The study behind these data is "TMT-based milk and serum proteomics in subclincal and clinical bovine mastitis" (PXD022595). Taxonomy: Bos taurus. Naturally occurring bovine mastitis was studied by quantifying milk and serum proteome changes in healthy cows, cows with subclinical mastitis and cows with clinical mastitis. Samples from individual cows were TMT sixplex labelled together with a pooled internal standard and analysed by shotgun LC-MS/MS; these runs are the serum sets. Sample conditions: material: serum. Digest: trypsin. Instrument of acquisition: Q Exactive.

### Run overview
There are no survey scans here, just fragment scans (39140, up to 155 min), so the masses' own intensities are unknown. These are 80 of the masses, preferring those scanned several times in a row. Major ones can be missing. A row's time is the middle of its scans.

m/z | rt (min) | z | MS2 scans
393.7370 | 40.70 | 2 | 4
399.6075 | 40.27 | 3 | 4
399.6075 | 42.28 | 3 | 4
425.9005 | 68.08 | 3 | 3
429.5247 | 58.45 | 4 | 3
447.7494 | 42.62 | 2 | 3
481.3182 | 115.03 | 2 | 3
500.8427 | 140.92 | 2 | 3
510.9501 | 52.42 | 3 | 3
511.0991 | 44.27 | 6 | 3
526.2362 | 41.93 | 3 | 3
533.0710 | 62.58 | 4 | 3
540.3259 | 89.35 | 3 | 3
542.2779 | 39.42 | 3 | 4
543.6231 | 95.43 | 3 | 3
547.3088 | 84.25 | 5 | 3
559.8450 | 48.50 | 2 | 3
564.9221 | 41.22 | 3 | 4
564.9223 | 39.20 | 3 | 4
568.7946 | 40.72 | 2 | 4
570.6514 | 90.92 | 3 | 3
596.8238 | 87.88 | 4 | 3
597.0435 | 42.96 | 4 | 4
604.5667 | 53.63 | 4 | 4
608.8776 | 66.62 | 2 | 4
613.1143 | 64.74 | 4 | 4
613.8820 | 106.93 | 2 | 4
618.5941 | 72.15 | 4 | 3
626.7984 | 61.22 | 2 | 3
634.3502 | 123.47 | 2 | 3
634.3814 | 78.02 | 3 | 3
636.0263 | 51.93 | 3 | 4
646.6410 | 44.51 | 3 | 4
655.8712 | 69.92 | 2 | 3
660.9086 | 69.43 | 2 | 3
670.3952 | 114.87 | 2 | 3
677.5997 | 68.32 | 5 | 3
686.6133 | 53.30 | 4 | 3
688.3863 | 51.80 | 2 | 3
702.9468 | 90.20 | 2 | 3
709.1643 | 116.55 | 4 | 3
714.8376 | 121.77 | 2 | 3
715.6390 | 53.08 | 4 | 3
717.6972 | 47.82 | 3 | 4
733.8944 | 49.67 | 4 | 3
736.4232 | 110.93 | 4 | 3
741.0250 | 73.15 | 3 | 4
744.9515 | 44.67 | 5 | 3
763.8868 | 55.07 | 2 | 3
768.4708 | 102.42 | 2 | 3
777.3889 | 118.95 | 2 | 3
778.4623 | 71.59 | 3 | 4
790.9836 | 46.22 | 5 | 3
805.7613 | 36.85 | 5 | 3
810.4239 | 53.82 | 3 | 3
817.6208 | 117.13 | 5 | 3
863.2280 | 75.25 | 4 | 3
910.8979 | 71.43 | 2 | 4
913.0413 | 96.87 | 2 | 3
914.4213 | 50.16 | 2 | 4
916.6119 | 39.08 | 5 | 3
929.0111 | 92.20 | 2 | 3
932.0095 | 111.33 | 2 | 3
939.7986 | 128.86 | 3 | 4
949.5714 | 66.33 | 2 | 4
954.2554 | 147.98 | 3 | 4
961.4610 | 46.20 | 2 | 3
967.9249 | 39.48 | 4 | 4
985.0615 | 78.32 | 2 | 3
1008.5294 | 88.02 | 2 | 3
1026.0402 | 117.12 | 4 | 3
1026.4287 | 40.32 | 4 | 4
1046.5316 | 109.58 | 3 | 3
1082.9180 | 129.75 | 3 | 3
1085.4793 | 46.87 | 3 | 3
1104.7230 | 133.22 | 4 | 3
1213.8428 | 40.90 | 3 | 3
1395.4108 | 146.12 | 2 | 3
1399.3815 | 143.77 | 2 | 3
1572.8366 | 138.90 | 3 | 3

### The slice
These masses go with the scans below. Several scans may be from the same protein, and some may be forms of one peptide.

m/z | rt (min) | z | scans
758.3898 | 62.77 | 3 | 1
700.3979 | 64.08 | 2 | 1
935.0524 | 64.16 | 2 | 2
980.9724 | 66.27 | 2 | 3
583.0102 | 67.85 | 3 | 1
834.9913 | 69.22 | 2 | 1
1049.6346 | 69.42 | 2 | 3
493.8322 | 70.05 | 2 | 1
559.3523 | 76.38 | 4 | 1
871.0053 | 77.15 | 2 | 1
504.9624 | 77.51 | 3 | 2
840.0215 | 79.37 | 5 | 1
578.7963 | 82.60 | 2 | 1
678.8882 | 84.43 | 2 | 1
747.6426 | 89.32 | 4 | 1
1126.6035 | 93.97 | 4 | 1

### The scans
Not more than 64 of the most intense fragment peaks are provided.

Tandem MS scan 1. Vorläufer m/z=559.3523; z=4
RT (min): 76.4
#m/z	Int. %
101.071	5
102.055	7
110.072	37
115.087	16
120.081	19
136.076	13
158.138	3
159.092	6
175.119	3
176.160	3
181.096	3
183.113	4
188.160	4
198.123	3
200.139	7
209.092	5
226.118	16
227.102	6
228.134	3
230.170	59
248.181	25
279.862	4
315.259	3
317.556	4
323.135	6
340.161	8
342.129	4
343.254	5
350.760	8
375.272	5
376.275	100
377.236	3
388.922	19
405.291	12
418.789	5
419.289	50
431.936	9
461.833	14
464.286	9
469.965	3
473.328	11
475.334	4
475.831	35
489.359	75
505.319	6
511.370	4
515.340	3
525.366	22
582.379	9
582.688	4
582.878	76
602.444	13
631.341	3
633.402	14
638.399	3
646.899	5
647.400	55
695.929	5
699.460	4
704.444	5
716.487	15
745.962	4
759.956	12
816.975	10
Rank 1: (tmt)-LK(tmt)HLVDEPQNLIK(tmt) (prob. 99%)
From: Albumin (ALB, P02769)
Matched peaks: 376.28 y1, 489.36 y2, 602.44 y3, 716.49 y4, 343.25 b1, 350.76 b2++, 419.29 b3++, 279.86 b3+++, 475.83 b4++, 317.56 b4+++, 525.37 b5++, 582.88 b6++, 388.92 b6+++, 647.40 b7++, 431.94 b7+++, 695.93 b8++, 464.29 b8+++, 759.96 b9++, 816.98 b10++, 699.46 y4-NH3, 638.40 b7-H2O++, 315.26 a1, 198.12 internal PQ-CO, 200.14 internal NL-CO, 209.09 internal EP-H2O, 226.12 internal PQ, 227.10 internal EP, 228.13 internal NL, 340.16 internal PQN, 342.13 internal DEP, 101.07 immonium Q, 102.06 immonium E, 110.07 immonium H, 230.17 whole tag

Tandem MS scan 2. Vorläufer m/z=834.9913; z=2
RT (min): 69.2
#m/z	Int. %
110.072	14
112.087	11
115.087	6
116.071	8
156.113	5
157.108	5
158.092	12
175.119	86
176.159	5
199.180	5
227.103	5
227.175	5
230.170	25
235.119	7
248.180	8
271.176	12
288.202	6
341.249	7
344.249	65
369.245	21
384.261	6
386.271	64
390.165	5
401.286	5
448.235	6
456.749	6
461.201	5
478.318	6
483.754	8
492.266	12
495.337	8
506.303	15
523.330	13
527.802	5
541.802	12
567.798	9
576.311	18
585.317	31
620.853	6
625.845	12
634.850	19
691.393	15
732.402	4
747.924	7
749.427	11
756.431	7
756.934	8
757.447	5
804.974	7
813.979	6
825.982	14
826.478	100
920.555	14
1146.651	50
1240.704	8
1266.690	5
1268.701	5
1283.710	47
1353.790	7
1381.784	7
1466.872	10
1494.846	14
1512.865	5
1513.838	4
Rank 1: (tmt)-RHPEYAVSVLLR (prob. 99%)
From: Albumin (ALB, P02769)
Matched peaks: 175.12 y1, 288.20 y2, 401.29 y3, 920.56 y8, 1146.65 y10, 1283.71 y11, 386.27 b1, 523.33 b2, 749.43 b4, 492.27 b6++, 541.80 b7++, 585.32 b8++, 1268.70 b9, 634.85 b9++, 1381.78 b10, 691.39 b10++, 157.11 y1-H2O, 158.09 y1-NH3, 271.18 y2-NH3, 384.26 y3-NH3, 1266.69 y11-NH3, 506.30 b2-NH3, 732.40 b4-NH3, 483.75 b6-NH3++, 576.31 b8-H2O++, 625.85 b9-H2O++, 495.34 a2, 1240.70 a9, 1353.79 a10, 825.98 prec-H2O++, 826.48 prec-NH3++, 199.18 internal LL-CO, 227.10 internal PE, 227.18 internal LL, 235.12 internal HP, 390.17 internal PEY, 461.20 internal PEYA, 110.07 immonium H, 112.09 immonium R-NH3, 230.17 whole tag

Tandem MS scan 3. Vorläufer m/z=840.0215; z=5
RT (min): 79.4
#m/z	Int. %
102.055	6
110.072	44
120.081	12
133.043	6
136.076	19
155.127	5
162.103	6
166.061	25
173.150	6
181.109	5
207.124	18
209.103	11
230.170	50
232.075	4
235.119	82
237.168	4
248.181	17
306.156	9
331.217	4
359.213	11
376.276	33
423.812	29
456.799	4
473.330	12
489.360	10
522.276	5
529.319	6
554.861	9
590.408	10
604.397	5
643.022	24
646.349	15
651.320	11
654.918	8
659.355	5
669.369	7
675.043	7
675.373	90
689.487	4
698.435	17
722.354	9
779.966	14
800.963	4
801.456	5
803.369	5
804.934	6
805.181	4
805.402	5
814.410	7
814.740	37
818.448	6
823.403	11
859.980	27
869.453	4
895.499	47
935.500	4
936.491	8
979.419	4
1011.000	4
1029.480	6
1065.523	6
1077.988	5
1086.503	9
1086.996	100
Rank 1: (tmt)-EYEATLEEC(cam)C(cam)AK(tmt)DDPHAC(cam)YSTVFDK(tmt)LK(tmt) (prob. 99%)
From: Albumin (ALB, P02769)
Matched peaks: 376.28 y1, 489.36 y2, 423.81 y3++, 554.86 y5++, 604.40 y6++, 654.92 y7++, 698.44 y8++, 779.97 y9++, 859.98 y10++, 895.50 y11++, 643.02 y12+++, 675.37 y13+++, 359.21 b1, 522.28 b2, 651.32 b3, 722.35 b4, 823.40 b5, 936.49 b6, 1065.52 b7, 1029.48 b13++, 1087.00 b14++, 1077.99 b14-H2O++, 331.22 a1, 181.11 internal HA-CO, 207.12 internal PH-CO, 209.10 internal HA, 232.08 internal C(cam)A, 235.12 internal PH, 306.16 internal PHA, 659.36 internal AK(tmt)DD, 102.06 immonium E, 110.07 immonium H, 120.08 immonium F, 133.04 immonium C(cam), 136.08 immonium Y, 230.17 whole tag

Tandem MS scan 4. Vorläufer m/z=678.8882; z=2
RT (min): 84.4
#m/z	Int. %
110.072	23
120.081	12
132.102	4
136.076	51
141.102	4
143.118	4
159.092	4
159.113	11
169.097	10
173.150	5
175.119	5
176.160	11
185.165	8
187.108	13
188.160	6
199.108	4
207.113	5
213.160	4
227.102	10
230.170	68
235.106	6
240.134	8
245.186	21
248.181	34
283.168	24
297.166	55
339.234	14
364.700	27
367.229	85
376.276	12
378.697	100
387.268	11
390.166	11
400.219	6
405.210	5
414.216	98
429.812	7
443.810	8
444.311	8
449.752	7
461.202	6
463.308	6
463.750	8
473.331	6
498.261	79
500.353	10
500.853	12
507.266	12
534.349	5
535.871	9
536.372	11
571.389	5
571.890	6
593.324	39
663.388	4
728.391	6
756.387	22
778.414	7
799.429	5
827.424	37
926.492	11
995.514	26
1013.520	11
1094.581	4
Rank 1: (tmt)-HPEYAVSVLL (prob. 99%)
From: Albumin (ALB, P02769)
Matched peaks: 132.10 y1, 245.19 y2, 367.23 b1, 593.32 b3, 756.39 b4, 827.42 b5, 414.22 b5++, 926.49 b6, 463.75 b6++, 1013.52 b7, 507.27 b7++, 405.21 b5-H2O++, 995.51 b7-H2O, 498.26 b7-H2O++, 1094.58 b8-H2O, 339.23 a1, 728.39 a4, 799.43 a5, 159.11 internal VS-CO, 169.10 internal VS-H2O, 185.17 internal VL-CO, 187.11 internal VS, 199.11 internal PE-CO, 207.11 internal YA-CO, 213.16 internal VL, 227.10 internal PE, 235.11 internal YA, 390.17 internal PEY, 461.20 internal PEYA, 110.07 immonium H, 136.08 immonium Y, 230.17 whole tag

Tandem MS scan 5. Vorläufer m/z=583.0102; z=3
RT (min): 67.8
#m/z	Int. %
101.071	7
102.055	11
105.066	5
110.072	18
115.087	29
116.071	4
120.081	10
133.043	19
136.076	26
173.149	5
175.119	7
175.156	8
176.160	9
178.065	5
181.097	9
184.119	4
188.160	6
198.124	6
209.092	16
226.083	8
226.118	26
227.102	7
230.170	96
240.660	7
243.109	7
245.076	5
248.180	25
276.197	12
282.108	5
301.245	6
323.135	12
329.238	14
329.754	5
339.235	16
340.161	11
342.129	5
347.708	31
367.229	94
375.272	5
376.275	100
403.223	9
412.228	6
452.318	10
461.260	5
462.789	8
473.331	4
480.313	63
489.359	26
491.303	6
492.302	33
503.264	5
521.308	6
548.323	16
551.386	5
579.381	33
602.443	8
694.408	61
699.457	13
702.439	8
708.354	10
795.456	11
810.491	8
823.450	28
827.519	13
Relative to scan 1, this peptide measures about 487.37 Da lighter. Shared peaks include that scan's y1, y2 and y3.
Rank 1: (tmt)-HLVDEPQN(-nh3)LIK(tmt) (prob. 70%)
From: Albumin (ALB, P02769), if the peptide is right
Matched peaks: 376.28 y1, 489.36 y2, 602.44 y3, 699.46 y4, 827.52 y5, 462.79 y6++, 367.23 b1, 184.12 b1++, 480.31 b2, 240.66 b2++, 579.38 b3, 694.41 b4, 347.71 b4++, 823.45 b5, 412.23 b5++, 810.49 y5-NH3, 403.22 b5-H2O++, 339.24 a1, 452.32 a2, 551.39 a3, 795.46 a5, 198.12 internal PQ-CO, 209.09 internal EP-H2O, 226.08 internal QN(-nh3), 226.12 internal PQ, 227.10 internal EP, 245.08 internal DE, 323.14 internal PQN(-nh3), 342.13 internal DEP, 101.07 immonium Q, 102.06 immonium E, 110.07 immonium H, 230.17 whole tag

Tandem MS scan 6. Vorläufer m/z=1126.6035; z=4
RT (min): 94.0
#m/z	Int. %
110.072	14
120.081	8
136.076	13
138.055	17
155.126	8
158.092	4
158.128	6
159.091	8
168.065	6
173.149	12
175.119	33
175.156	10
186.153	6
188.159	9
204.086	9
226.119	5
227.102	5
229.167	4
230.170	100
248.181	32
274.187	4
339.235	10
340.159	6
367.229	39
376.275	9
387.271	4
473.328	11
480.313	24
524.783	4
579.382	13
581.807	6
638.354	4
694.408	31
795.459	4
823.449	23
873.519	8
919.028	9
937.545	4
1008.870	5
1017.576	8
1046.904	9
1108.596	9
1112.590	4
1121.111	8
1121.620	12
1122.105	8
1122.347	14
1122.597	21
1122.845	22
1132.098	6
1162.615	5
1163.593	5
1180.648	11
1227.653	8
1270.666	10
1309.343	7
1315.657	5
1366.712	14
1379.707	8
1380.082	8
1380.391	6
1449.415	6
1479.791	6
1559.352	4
Rank 1: (tmt)-HLVDEPQNLIK(tmt)QNC(cam)DQFEK(tmt)LGEYGFQNALIVR (prob. 99%)
From: Albumin (ALB, P02769)
Matched peaks: 175.12 y1, 274.19 y2, 387.27 y3, 1017.58 y9, 1180.65 y10, 1366.71 y12, 1479.79 y13, 919.03 y14++, 1121.11 y17++, 1315.66 y20++, 1379.71 y21++, 1227.65 y27+++, 1270.67 y28+++, 367.23 b1, 480.31 b2, 579.38 b3, 694.41 b4, 823.45 b5, 524.78 b7++, 1162.62 b8, 581.81 b8++, 638.35 b9++, 873.52 b11++, 937.55 b12++, 1132.10 b15++, 1008.87 b19+++, 1108.60 b22+++, 158.09 y1-NH3, 1112.59 y17-NH3++, 339.24 a1, 795.46 a5, 1122.11 prec-H2O++++, 1122.35 prec-NH3++++, 226.12 internal PQ, 227.10 internal EP, 340.16 internal PQN, 110.07 immonium H, 120.08 immonium F, 136.08 immonium Y, 230.17 whole tag, 1121.62 y17++ iso1, 1122.60 prec-NH3++++ iso1, 1122.85 prec-NH3++++ iso2

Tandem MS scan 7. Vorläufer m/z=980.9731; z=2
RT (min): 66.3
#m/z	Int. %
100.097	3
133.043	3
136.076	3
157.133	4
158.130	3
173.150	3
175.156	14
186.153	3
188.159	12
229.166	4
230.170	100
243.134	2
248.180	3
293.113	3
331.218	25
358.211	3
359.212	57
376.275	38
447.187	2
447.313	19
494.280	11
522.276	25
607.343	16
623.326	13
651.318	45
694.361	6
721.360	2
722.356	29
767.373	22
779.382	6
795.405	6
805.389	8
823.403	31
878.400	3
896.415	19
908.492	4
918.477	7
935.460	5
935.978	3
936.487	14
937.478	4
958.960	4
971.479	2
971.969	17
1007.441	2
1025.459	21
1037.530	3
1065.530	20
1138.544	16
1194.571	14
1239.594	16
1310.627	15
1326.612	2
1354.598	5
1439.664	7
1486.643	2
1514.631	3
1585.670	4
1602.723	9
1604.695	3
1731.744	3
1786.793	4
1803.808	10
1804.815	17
Against scan 3, the neutral mass is about 2235.14 Da lighter. The peaks in common include that scan's b1, b2, b3, b4, b5, b6, b7 and y1.
Rank 1: (tmt)-EYEATLEEC(cam)C(cam)AK(tmt) (prob. 99%)
From: Albumin (ALB, P02769)
Matched peaks: 376.28 y1, 447.31 y2, 607.34 y3, 767.37 y4, 896.42 y5, 1025.46 y6, 1138.54 y7, 1239.59 y8, 1310.63 y9, 1439.66 y10, 1602.72 y11, 359.21 b1, 522.28 b2, 651.32 b3, 722.36 b4, 823.40 b5, 936.49 b6, 1065.53 b7, 1194.57 b8, 1354.60 b9, 1514.63 b10, 1585.67 b11, 878.40 y5-H2O, 1007.44 y6-H2O, 805.39 b5-H2O, 918.48 b6-H2O, 331.22 a1, 494.28 a2, 623.33 a3, 694.36 a4, 795.41 a5, 908.49 a6, 1037.53 a7, 1326.61 a9, 1486.64 a10, 971.97 prec-H2O++, 243.13 internal LE, 293.11 internal YE, 133.04 immonium C(cam), 136.08 immonium Y, 230.17 whole tag

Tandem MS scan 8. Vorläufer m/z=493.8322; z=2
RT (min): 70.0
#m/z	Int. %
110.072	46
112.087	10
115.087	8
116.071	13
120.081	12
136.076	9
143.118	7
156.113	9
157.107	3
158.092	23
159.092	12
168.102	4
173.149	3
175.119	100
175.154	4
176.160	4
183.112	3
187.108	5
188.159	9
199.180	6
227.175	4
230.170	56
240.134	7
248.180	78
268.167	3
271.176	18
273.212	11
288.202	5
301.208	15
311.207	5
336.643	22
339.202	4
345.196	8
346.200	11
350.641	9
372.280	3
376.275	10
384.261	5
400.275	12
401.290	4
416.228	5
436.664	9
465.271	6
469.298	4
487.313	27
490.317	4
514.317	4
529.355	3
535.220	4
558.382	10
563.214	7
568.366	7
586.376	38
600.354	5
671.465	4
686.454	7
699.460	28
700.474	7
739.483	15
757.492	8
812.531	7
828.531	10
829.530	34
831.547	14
Compared with scan 2, the neutral mass is about 682.32 Da lighter. Recurring here: scan 2's y1, y2 and y3. Shifted by that mass: scan 2's b9 to 586.38 (b4 here), b10 to 699.46 (b5 here).
Rank 1: (tmt)-AVSVLLR (prob. 99%)
From: Albumin (ALB, P02769)
Matched peaks: 175.12 y1, 288.20 y2, 401.29 y3, 686.45 y6, 301.21 b1, 400.28 b2, 487.31 b3, 586.38 b4, 699.46 b5, 157.11 y1-H2O, 158.09 y1-NH3, 271.18 y2-NH3, 384.26 y3-NH3, 469.30 b3-H2O, 568.37 b4-H2O, 273.21 a1, 372.28 a2, 558.38 a4, 671.47 a5, 112.09 immonium R-NH3, 230.17 whole tag

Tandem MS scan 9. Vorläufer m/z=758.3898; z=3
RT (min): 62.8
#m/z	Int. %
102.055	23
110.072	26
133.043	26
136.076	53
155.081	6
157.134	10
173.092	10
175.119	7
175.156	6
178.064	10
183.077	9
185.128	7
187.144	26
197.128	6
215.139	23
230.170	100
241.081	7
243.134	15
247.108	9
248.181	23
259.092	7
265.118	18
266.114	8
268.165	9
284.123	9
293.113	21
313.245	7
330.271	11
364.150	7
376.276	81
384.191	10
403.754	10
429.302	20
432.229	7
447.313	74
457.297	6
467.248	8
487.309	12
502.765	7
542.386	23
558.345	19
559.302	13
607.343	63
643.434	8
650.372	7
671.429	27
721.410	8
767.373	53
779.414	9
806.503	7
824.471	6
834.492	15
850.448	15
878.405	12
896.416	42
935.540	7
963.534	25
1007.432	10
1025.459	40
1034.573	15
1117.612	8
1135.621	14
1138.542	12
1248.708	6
Compared with scan 7, the neutral mass is about 312.22 Da heavier. Shared peaks include scan 7's y1, y2, y3, y4, y5, y6 and y7. Shifted by that mass: that scan's b1 to 671.43 (b4 here), b2 to 834.49 (b5 here), b3 to 963.53 (b6 here), b4 to 1034.57 (b7 here), b5 to 1135.62 (b8 here).
Rank 1: LAK(tmt)EYEATLEEC(cam)C(cam)AK(tmt) (prob. 99%)
From: Albumin (ALB, P02769)
Matched peaks: 376.28 y1, 447.31 y2, 607.34 y3, 767.37 y4, 384.19 y4++, 896.42 y5, 1025.46 y6, 1138.54 y7, 185.13 b2, 542.39 b3, 671.43 b4, 834.49 b5, 963.53 b6, 1034.57 b7, 1135.62 b8, 1248.71 b9, 429.30 y2-H2O, 878.41 y5-H2O, 1117.61 b8-H2O, 559.30 b8-H2O++, 157.13 a2, 643.43 a4, 935.54 a6, 155.08 internal AT-H2O, 173.09 internal AT, 187.14 internal TL-CO, 197.13 internal TL-H2O, 215.14 internal TL, 241.08 internal EE-H2O, 243.13 internal LE, 259.09 internal EE, 265.12 internal EY-CO, 293.11 internal EY, 364.15 internal YEA, 487.31 internal K(tmt)E, 558.35 internal AK(tmt)E, 650.37 internal K(tmt)EY, 721.41 internal AK(tmt)EY, 779.41 internal K(tmt)EYE, 102.06 immonium E, 133.04 immonium C(cam), 136.08 immonium Y, 230.17 whole tag

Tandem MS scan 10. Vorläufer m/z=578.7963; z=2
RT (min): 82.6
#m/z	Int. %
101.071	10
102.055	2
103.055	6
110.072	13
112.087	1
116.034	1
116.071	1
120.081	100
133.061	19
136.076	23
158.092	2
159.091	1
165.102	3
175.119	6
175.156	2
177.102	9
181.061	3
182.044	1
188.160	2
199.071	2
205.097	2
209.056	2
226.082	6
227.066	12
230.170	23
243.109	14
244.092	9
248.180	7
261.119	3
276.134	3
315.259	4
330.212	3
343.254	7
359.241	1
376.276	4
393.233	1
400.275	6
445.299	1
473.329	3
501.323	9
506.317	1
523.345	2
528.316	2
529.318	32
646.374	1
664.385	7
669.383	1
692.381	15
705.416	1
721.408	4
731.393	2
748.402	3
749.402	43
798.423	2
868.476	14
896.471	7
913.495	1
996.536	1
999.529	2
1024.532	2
Rank 1: (tmt)-LGEYGFQN (prob. 99%)
From: Albumin (ALB, P02769)
Matched peaks: 133.06 y1, 261.12 y2, 343.25 b1, 400.28 b2, 529.32 b3, 692.38 b4, 749.40 b5, 896.47 b6, 1024.53 b7, 116.03 y1-NH3, 243.11 y2-H2O, 244.09 y2-NH3, 731.39 b5-H2O, 315.26 a1, 501.32 a3, 664.39 a4, 721.41 a5, 868.48 a6, 996.54 a7, 177.10 internal GF-CO, 205.10 internal GF, 276.13 internal FQ, 101.07 immonium Q, 102.06 immonium E, 120.08 immonium F, 136.08 immonium Y, 230.17 whole tag

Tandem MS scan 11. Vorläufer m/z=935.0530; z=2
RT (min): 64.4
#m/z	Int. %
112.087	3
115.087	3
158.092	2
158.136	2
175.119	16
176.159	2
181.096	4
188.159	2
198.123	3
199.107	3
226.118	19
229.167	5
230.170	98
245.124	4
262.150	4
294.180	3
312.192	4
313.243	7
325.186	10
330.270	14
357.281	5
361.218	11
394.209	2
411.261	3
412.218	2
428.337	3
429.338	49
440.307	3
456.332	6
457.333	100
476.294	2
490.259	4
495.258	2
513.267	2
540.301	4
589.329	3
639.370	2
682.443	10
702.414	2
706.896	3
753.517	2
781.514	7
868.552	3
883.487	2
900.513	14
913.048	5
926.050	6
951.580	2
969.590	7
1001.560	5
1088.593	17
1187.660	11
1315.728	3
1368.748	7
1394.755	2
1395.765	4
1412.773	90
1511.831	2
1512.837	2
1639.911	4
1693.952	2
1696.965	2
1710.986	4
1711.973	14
Rank 1: (tmt)-KVPQVSTPTLVEVSR (prob. 90%) or K(tmt)VPQVSTPTLVEVSR (prob. 10%)
Too few site-determining ions to place the modification firmly.
From: Albumin (ALB, P02769)
Matched peaks (best match): 175.12 y1, 262.15 y2, 361.22 y3, 490.26 y4, 589.33 y5, 702.41 y6, 900.51 y8, 1001.56 y9, 1088.59 y10, 1187.66 y11, 1315.73 y12, 1412.77 y13, 706.90 y13++, 1511.83 y14, 457.33 b2, 682.44 b4, 781.51 b5, 868.55 b6, 969.59 b7, 158.09 y1-NH3, 245.12 y2-NH3, 883.49 y8-NH3, 1394.76 y13-H2O, 440.31 b2-NH3, 951.58 b7-H2O, 476.29 b7-H2O++, 330.27 a1, 429.34 a2, 753.52 a5, 926.05 prec-H2O++, 181.10 internal TP-H2O, 198.12 internal PQ-CO, 199.11 internal TP, 226.12 internal PQ, 294.18 internal PTL-H2O, 312.19 internal PTL, 325.19 internal VPQ, 411.26 internal PTLV, 412.22 internal PQVS, 513.27 internal PQVST, 540.30 internal PTLVE, 639.37 internal PTLVEV, 112.09 immonium R-NH3, 230.17 whole tag, 1395.77 y13-H2O iso1, 1512.84 y14 iso1

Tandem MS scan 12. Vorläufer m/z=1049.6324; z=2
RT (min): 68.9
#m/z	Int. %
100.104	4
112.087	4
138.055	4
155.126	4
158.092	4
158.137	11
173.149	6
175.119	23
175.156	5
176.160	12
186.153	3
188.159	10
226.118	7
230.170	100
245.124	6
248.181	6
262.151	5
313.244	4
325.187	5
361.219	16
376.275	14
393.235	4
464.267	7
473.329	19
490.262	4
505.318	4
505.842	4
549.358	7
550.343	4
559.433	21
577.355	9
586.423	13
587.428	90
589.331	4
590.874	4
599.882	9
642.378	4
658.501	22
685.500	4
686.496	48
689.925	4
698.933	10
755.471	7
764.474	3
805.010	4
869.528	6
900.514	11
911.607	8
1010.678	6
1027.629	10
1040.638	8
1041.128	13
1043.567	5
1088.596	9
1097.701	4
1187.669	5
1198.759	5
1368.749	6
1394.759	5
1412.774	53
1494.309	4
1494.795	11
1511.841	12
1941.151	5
Relative to scan 11, this peptide measures about 229.16 Da heavier. Shared peaks include that scan's y3, y4, y5, y8, y10, y11, y13 and y14. Shifted by that mass: scan 11's b2 to 686.50, b4 to 911.61, b5 to 1010.68, b6 to 1097.70, b7 to 1198.76.
Rank 1: (tmt)-K(tmt)VPQVSTPTLVEVSR (prob. 99%)
From: Albumin (ALB, P02769)
Matched peaks: 175.12 y1, 262.15 y2, 361.22 y3, 490.26 y4, 589.33 y5, 900.51 y8, 1088.60 y10, 1187.67 y11, 1412.77 y13, 1511.84 y14, 587.43 b1, 686.50 b2, 911.61 b4, 1010.68 b5, 1097.70 b6, 1198.76 b7, 599.88 b7++, 698.93 b9++, 755.47 b10++, 805.01 b11++, 869.53 b12++, 158.09 y1-NH3, 245.12 y2-NH3, 1394.76 y13-H2O, 590.87 b7-H2O++, 689.93 b9-H2O++, 559.43 a1, 658.50 a2, 1040.64 prec-H2O++, 1041.13 prec-NH3++, 226.12 internal PQ, 325.19 internal VPQ, 112.09 immonium R-NH3, 230.17 whole tag

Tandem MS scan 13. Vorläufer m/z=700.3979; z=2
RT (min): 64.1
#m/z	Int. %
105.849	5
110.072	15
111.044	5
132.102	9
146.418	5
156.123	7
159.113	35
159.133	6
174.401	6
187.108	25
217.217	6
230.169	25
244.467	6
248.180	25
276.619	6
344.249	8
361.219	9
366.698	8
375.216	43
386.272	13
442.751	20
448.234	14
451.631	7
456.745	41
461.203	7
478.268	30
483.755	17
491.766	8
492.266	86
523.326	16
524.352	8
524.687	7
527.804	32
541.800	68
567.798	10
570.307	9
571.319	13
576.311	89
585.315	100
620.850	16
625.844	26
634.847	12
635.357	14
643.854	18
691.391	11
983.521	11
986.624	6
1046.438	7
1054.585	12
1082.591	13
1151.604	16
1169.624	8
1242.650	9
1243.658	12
Relative to scan 2, the neutral mass is about 269.19 Da lighter. The peaks in common include that scan's b1, b2, b6++, b7++, b8++ and b9++. Moved by the same mass: that scan's y3 to 132.10 (y1 here).
Rank 1: (tmt)-RHPEYAVSVL (prob. 99%)
From: Albumin (ALB, P02769)
Matched peaks: 132.10 y1, 386.27 b1, 523.33 b2, 456.75 b5++, 983.52 b6, 492.27 b6++, 1082.59 b7, 541.80 b7++, 1169.62 b8, 585.32 b8++, 634.85 b9++, 448.23 b5-NH3++, 483.76 b6-NH3++, 1151.60 b8-H2O, 576.31 b8-H2O++, 625.84 b9-H2O++, 691.39 prec-H2O++, 159.11 internal VS-CO, 187.11 internal VS, 461.20 internal PEYA, 110.07 immonium H, 230.17 whole tag

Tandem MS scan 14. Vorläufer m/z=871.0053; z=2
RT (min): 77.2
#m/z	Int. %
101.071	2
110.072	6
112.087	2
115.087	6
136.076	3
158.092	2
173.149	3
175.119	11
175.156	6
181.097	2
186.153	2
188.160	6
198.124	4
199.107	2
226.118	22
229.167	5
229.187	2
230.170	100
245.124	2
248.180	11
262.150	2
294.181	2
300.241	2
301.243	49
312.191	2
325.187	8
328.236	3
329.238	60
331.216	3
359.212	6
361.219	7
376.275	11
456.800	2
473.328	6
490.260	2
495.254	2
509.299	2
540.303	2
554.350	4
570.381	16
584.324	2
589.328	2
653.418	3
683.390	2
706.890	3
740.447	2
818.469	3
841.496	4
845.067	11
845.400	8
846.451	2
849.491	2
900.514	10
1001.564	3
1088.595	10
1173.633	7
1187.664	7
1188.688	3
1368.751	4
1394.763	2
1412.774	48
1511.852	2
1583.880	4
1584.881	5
Compared with scan 11, the neutral mass is about 128.10 Da lighter. Shared peaks include that scan's y4, y5, y8, y9, y10, y11, y13 and y13++. Shifted by that mass: that scan's b2 to 329.24 (b1 here), b4 to 554.35 (b3 here), b5 to 653.42 (b4 here), b6 to 740.45 (b5 here), b7 to 841.50 (b6 here).
Rank 1: (tmt)-VPQVSTPTLVEVSR (prob. 99%)
From: Albumin (ALB, P02769)
Matched peaks: 175.12 y1, 262.15 y2, 361.22 y3, 490.26 y4, 589.33 y5, 900.51 y8, 1001.56 y9, 1088.60 y10, 1187.66 y11, 1412.77 y13, 706.89 y13++, 329.24 b1, 554.35 b3, 653.42 b4, 740.45 b5, 841.50 b6, 158.09 y1-NH3, 245.12 y2-NH3, 1394.76 y13-H2O, 301.24 a1, 181.10 internal TP-H2O, 198.12 internal PQ-CO, 199.11 internal TP, 226.12 internal PQ, 294.18 internal PTL-H2O, 312.19 internal PTL, 325.19 internal PQV, 540.30 internal PTLVE, 101.07 immonium Q, 112.09 immonium R-NH3, 230.17 whole tag

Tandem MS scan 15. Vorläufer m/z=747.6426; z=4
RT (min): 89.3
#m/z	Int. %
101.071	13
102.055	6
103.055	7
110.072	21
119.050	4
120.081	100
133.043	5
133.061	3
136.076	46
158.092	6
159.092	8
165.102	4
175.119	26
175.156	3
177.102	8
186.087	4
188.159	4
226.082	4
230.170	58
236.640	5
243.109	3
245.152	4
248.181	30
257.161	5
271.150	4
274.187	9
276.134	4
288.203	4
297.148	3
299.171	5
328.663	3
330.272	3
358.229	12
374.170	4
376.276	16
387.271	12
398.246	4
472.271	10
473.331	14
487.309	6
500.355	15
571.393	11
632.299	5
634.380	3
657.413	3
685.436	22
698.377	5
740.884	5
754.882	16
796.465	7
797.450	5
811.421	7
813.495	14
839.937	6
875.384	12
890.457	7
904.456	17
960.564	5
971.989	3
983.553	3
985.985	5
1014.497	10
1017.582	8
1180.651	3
Compared with scan 6, the neutral mass is about 1515.84 Da lighter. Shared peaks include scan 6's y1, y2, y3, y9 and y10.
Rank 1: (tmt)-QNC(cam)DQFEK(tmt)LGEYGFQNALIVR (prob. 99%)
From: Albumin (ALB, P02769)
Matched peaks: 175.12 y1, 274.19 y2, 387.27 y3, 500.36 y4, 571.39 y5, 685.44 y6, 813.50 y7, 960.56 y8, 1017.58 y9, 1180.65 y10, 983.55 y15++, 358.23 b1, 472.27 b2, 632.30 b3, 875.38 b5, 754.88 b8++, 811.42 b9++, 839.94 b10++, 904.46 b11++, 985.99 b12++, 1014.50 b13++, 158.09 y1-NH3, 257.16 y2-NH3, 796.47 y7-NH3, 186.09 internal NA, 243.11 internal QN, 276.13 internal QF, 299.17 internal NAL, 487.31 internal EK(tmt), 634.38 internal FEK(tmt), 657.41 internal EK(tmt)LG, 101.07 immonium Q, 102.06 immonium E, 120.08 immonium F, 133.04 immonium C(cam), 136.08 immonium Y, 230.17 whole tag

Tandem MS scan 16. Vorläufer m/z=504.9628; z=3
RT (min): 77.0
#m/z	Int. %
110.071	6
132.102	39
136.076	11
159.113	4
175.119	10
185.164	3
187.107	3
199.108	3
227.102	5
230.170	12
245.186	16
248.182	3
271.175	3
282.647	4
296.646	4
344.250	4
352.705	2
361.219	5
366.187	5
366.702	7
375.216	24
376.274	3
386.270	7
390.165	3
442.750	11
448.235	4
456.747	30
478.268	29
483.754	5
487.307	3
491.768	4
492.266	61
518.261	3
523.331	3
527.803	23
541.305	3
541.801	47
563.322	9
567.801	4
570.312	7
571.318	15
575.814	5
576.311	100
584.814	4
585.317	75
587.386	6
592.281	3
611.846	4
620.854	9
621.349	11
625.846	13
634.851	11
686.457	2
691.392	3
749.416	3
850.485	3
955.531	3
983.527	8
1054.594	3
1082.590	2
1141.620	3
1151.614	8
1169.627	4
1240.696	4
Compared with scan 13, the neutral mass is about 113.09 Da heavier. Recurring here: scan 13's b6, b6++, b7, b7++, b8, b8++, b9++ and y1.
Rank 1: (tmt)-RHPEYAVSVLL (prob. 99%)
From: Albumin (ALB, P02769)
Matched peaks: 132.10 y1, 245.19 y2, 386.27 b1, 523.33 b2, 375.22 b4++, 456.75 b5++, 983.53 b6, 492.27 b6++, 1082.59 b7, 541.80 b7++, 1169.63 b8, 585.32 b8++, 634.85 b9++, 691.39 b10++, 366.70 b4-NH3++, 448.24 b5-NH3++, 483.75 b6-NH3++, 1151.61 b8-H2O, 576.31 b8-H2O++, 625.85 b9-H2O++, 955.53 a6, 1054.59 a7, 159.11 internal VS-CO, 187.11 internal VS, 199.11 internal PE-CO, 227.10 internal PE, 390.17 internal PEY, 110.07 immonium H, 136.08 immonium Y, 230.17 whole tag

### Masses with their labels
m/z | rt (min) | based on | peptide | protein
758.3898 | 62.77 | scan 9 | LAK(tmt)EYEATLEEC(cam)C(cam)AK(tmt) | ALB
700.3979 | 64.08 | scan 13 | (tmt)-RHPEYAVSVL | ALB
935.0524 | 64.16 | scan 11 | (tmt)-KVPQVSTPTLVEVSR (site uncertain) | ALB
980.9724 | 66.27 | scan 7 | (tmt)-EYEATLEEC(cam)C(cam)AK(tmt) | ALB
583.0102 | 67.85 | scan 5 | (tmt)-HLVDEPQN(-nh3)LIK(tmt) (uncertain) | ALB, if the peptide is right
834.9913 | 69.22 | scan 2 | (tmt)-RHPEYAVSVLLR | ALB
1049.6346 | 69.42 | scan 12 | (tmt)-K(tmt)VPQVSTPTLVEVSR | ALB
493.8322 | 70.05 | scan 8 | (tmt)-AVSVLLR | ALB
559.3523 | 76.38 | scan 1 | (tmt)-LK(tmt)HLVDEPQNLIK(tmt) | ALB
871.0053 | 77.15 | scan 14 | (tmt)-VPQVSTPTLVEVSR | ALB
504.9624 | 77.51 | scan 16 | (tmt)-RHPEYAVSVLL | ALB
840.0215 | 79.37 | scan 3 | (tmt)-EYEATLEEC(cam)C(cam)AK(tmt)DDPHAC(cam)YSTVFDK(tmt)LK(tmt) | ALB
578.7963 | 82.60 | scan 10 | (tmt)-LGEYGFQN | ALB
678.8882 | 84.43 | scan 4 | (tmt)-HPEYAVSVLL | ALB
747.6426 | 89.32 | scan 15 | (tmt)-QNC(cam)DQFEK(tmt)LGEYGFQNALIVR | ALB
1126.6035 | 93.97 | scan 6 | (tmt)-HLVDEPQNLIK(tmt)QNC(cam)DQFEK(tmt)LGEYGFQNALIVR | ALB

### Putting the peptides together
- Scans 1, 2, 3, 4, 6, 7, 8, 9, 10, 11, 12, 13, 14, 15 and 16: 14 peptides of Albumin (ALB, P02769). These scans cover residues 360-433 and 437-451 of its 607 residues. Scan 5 may belong here too.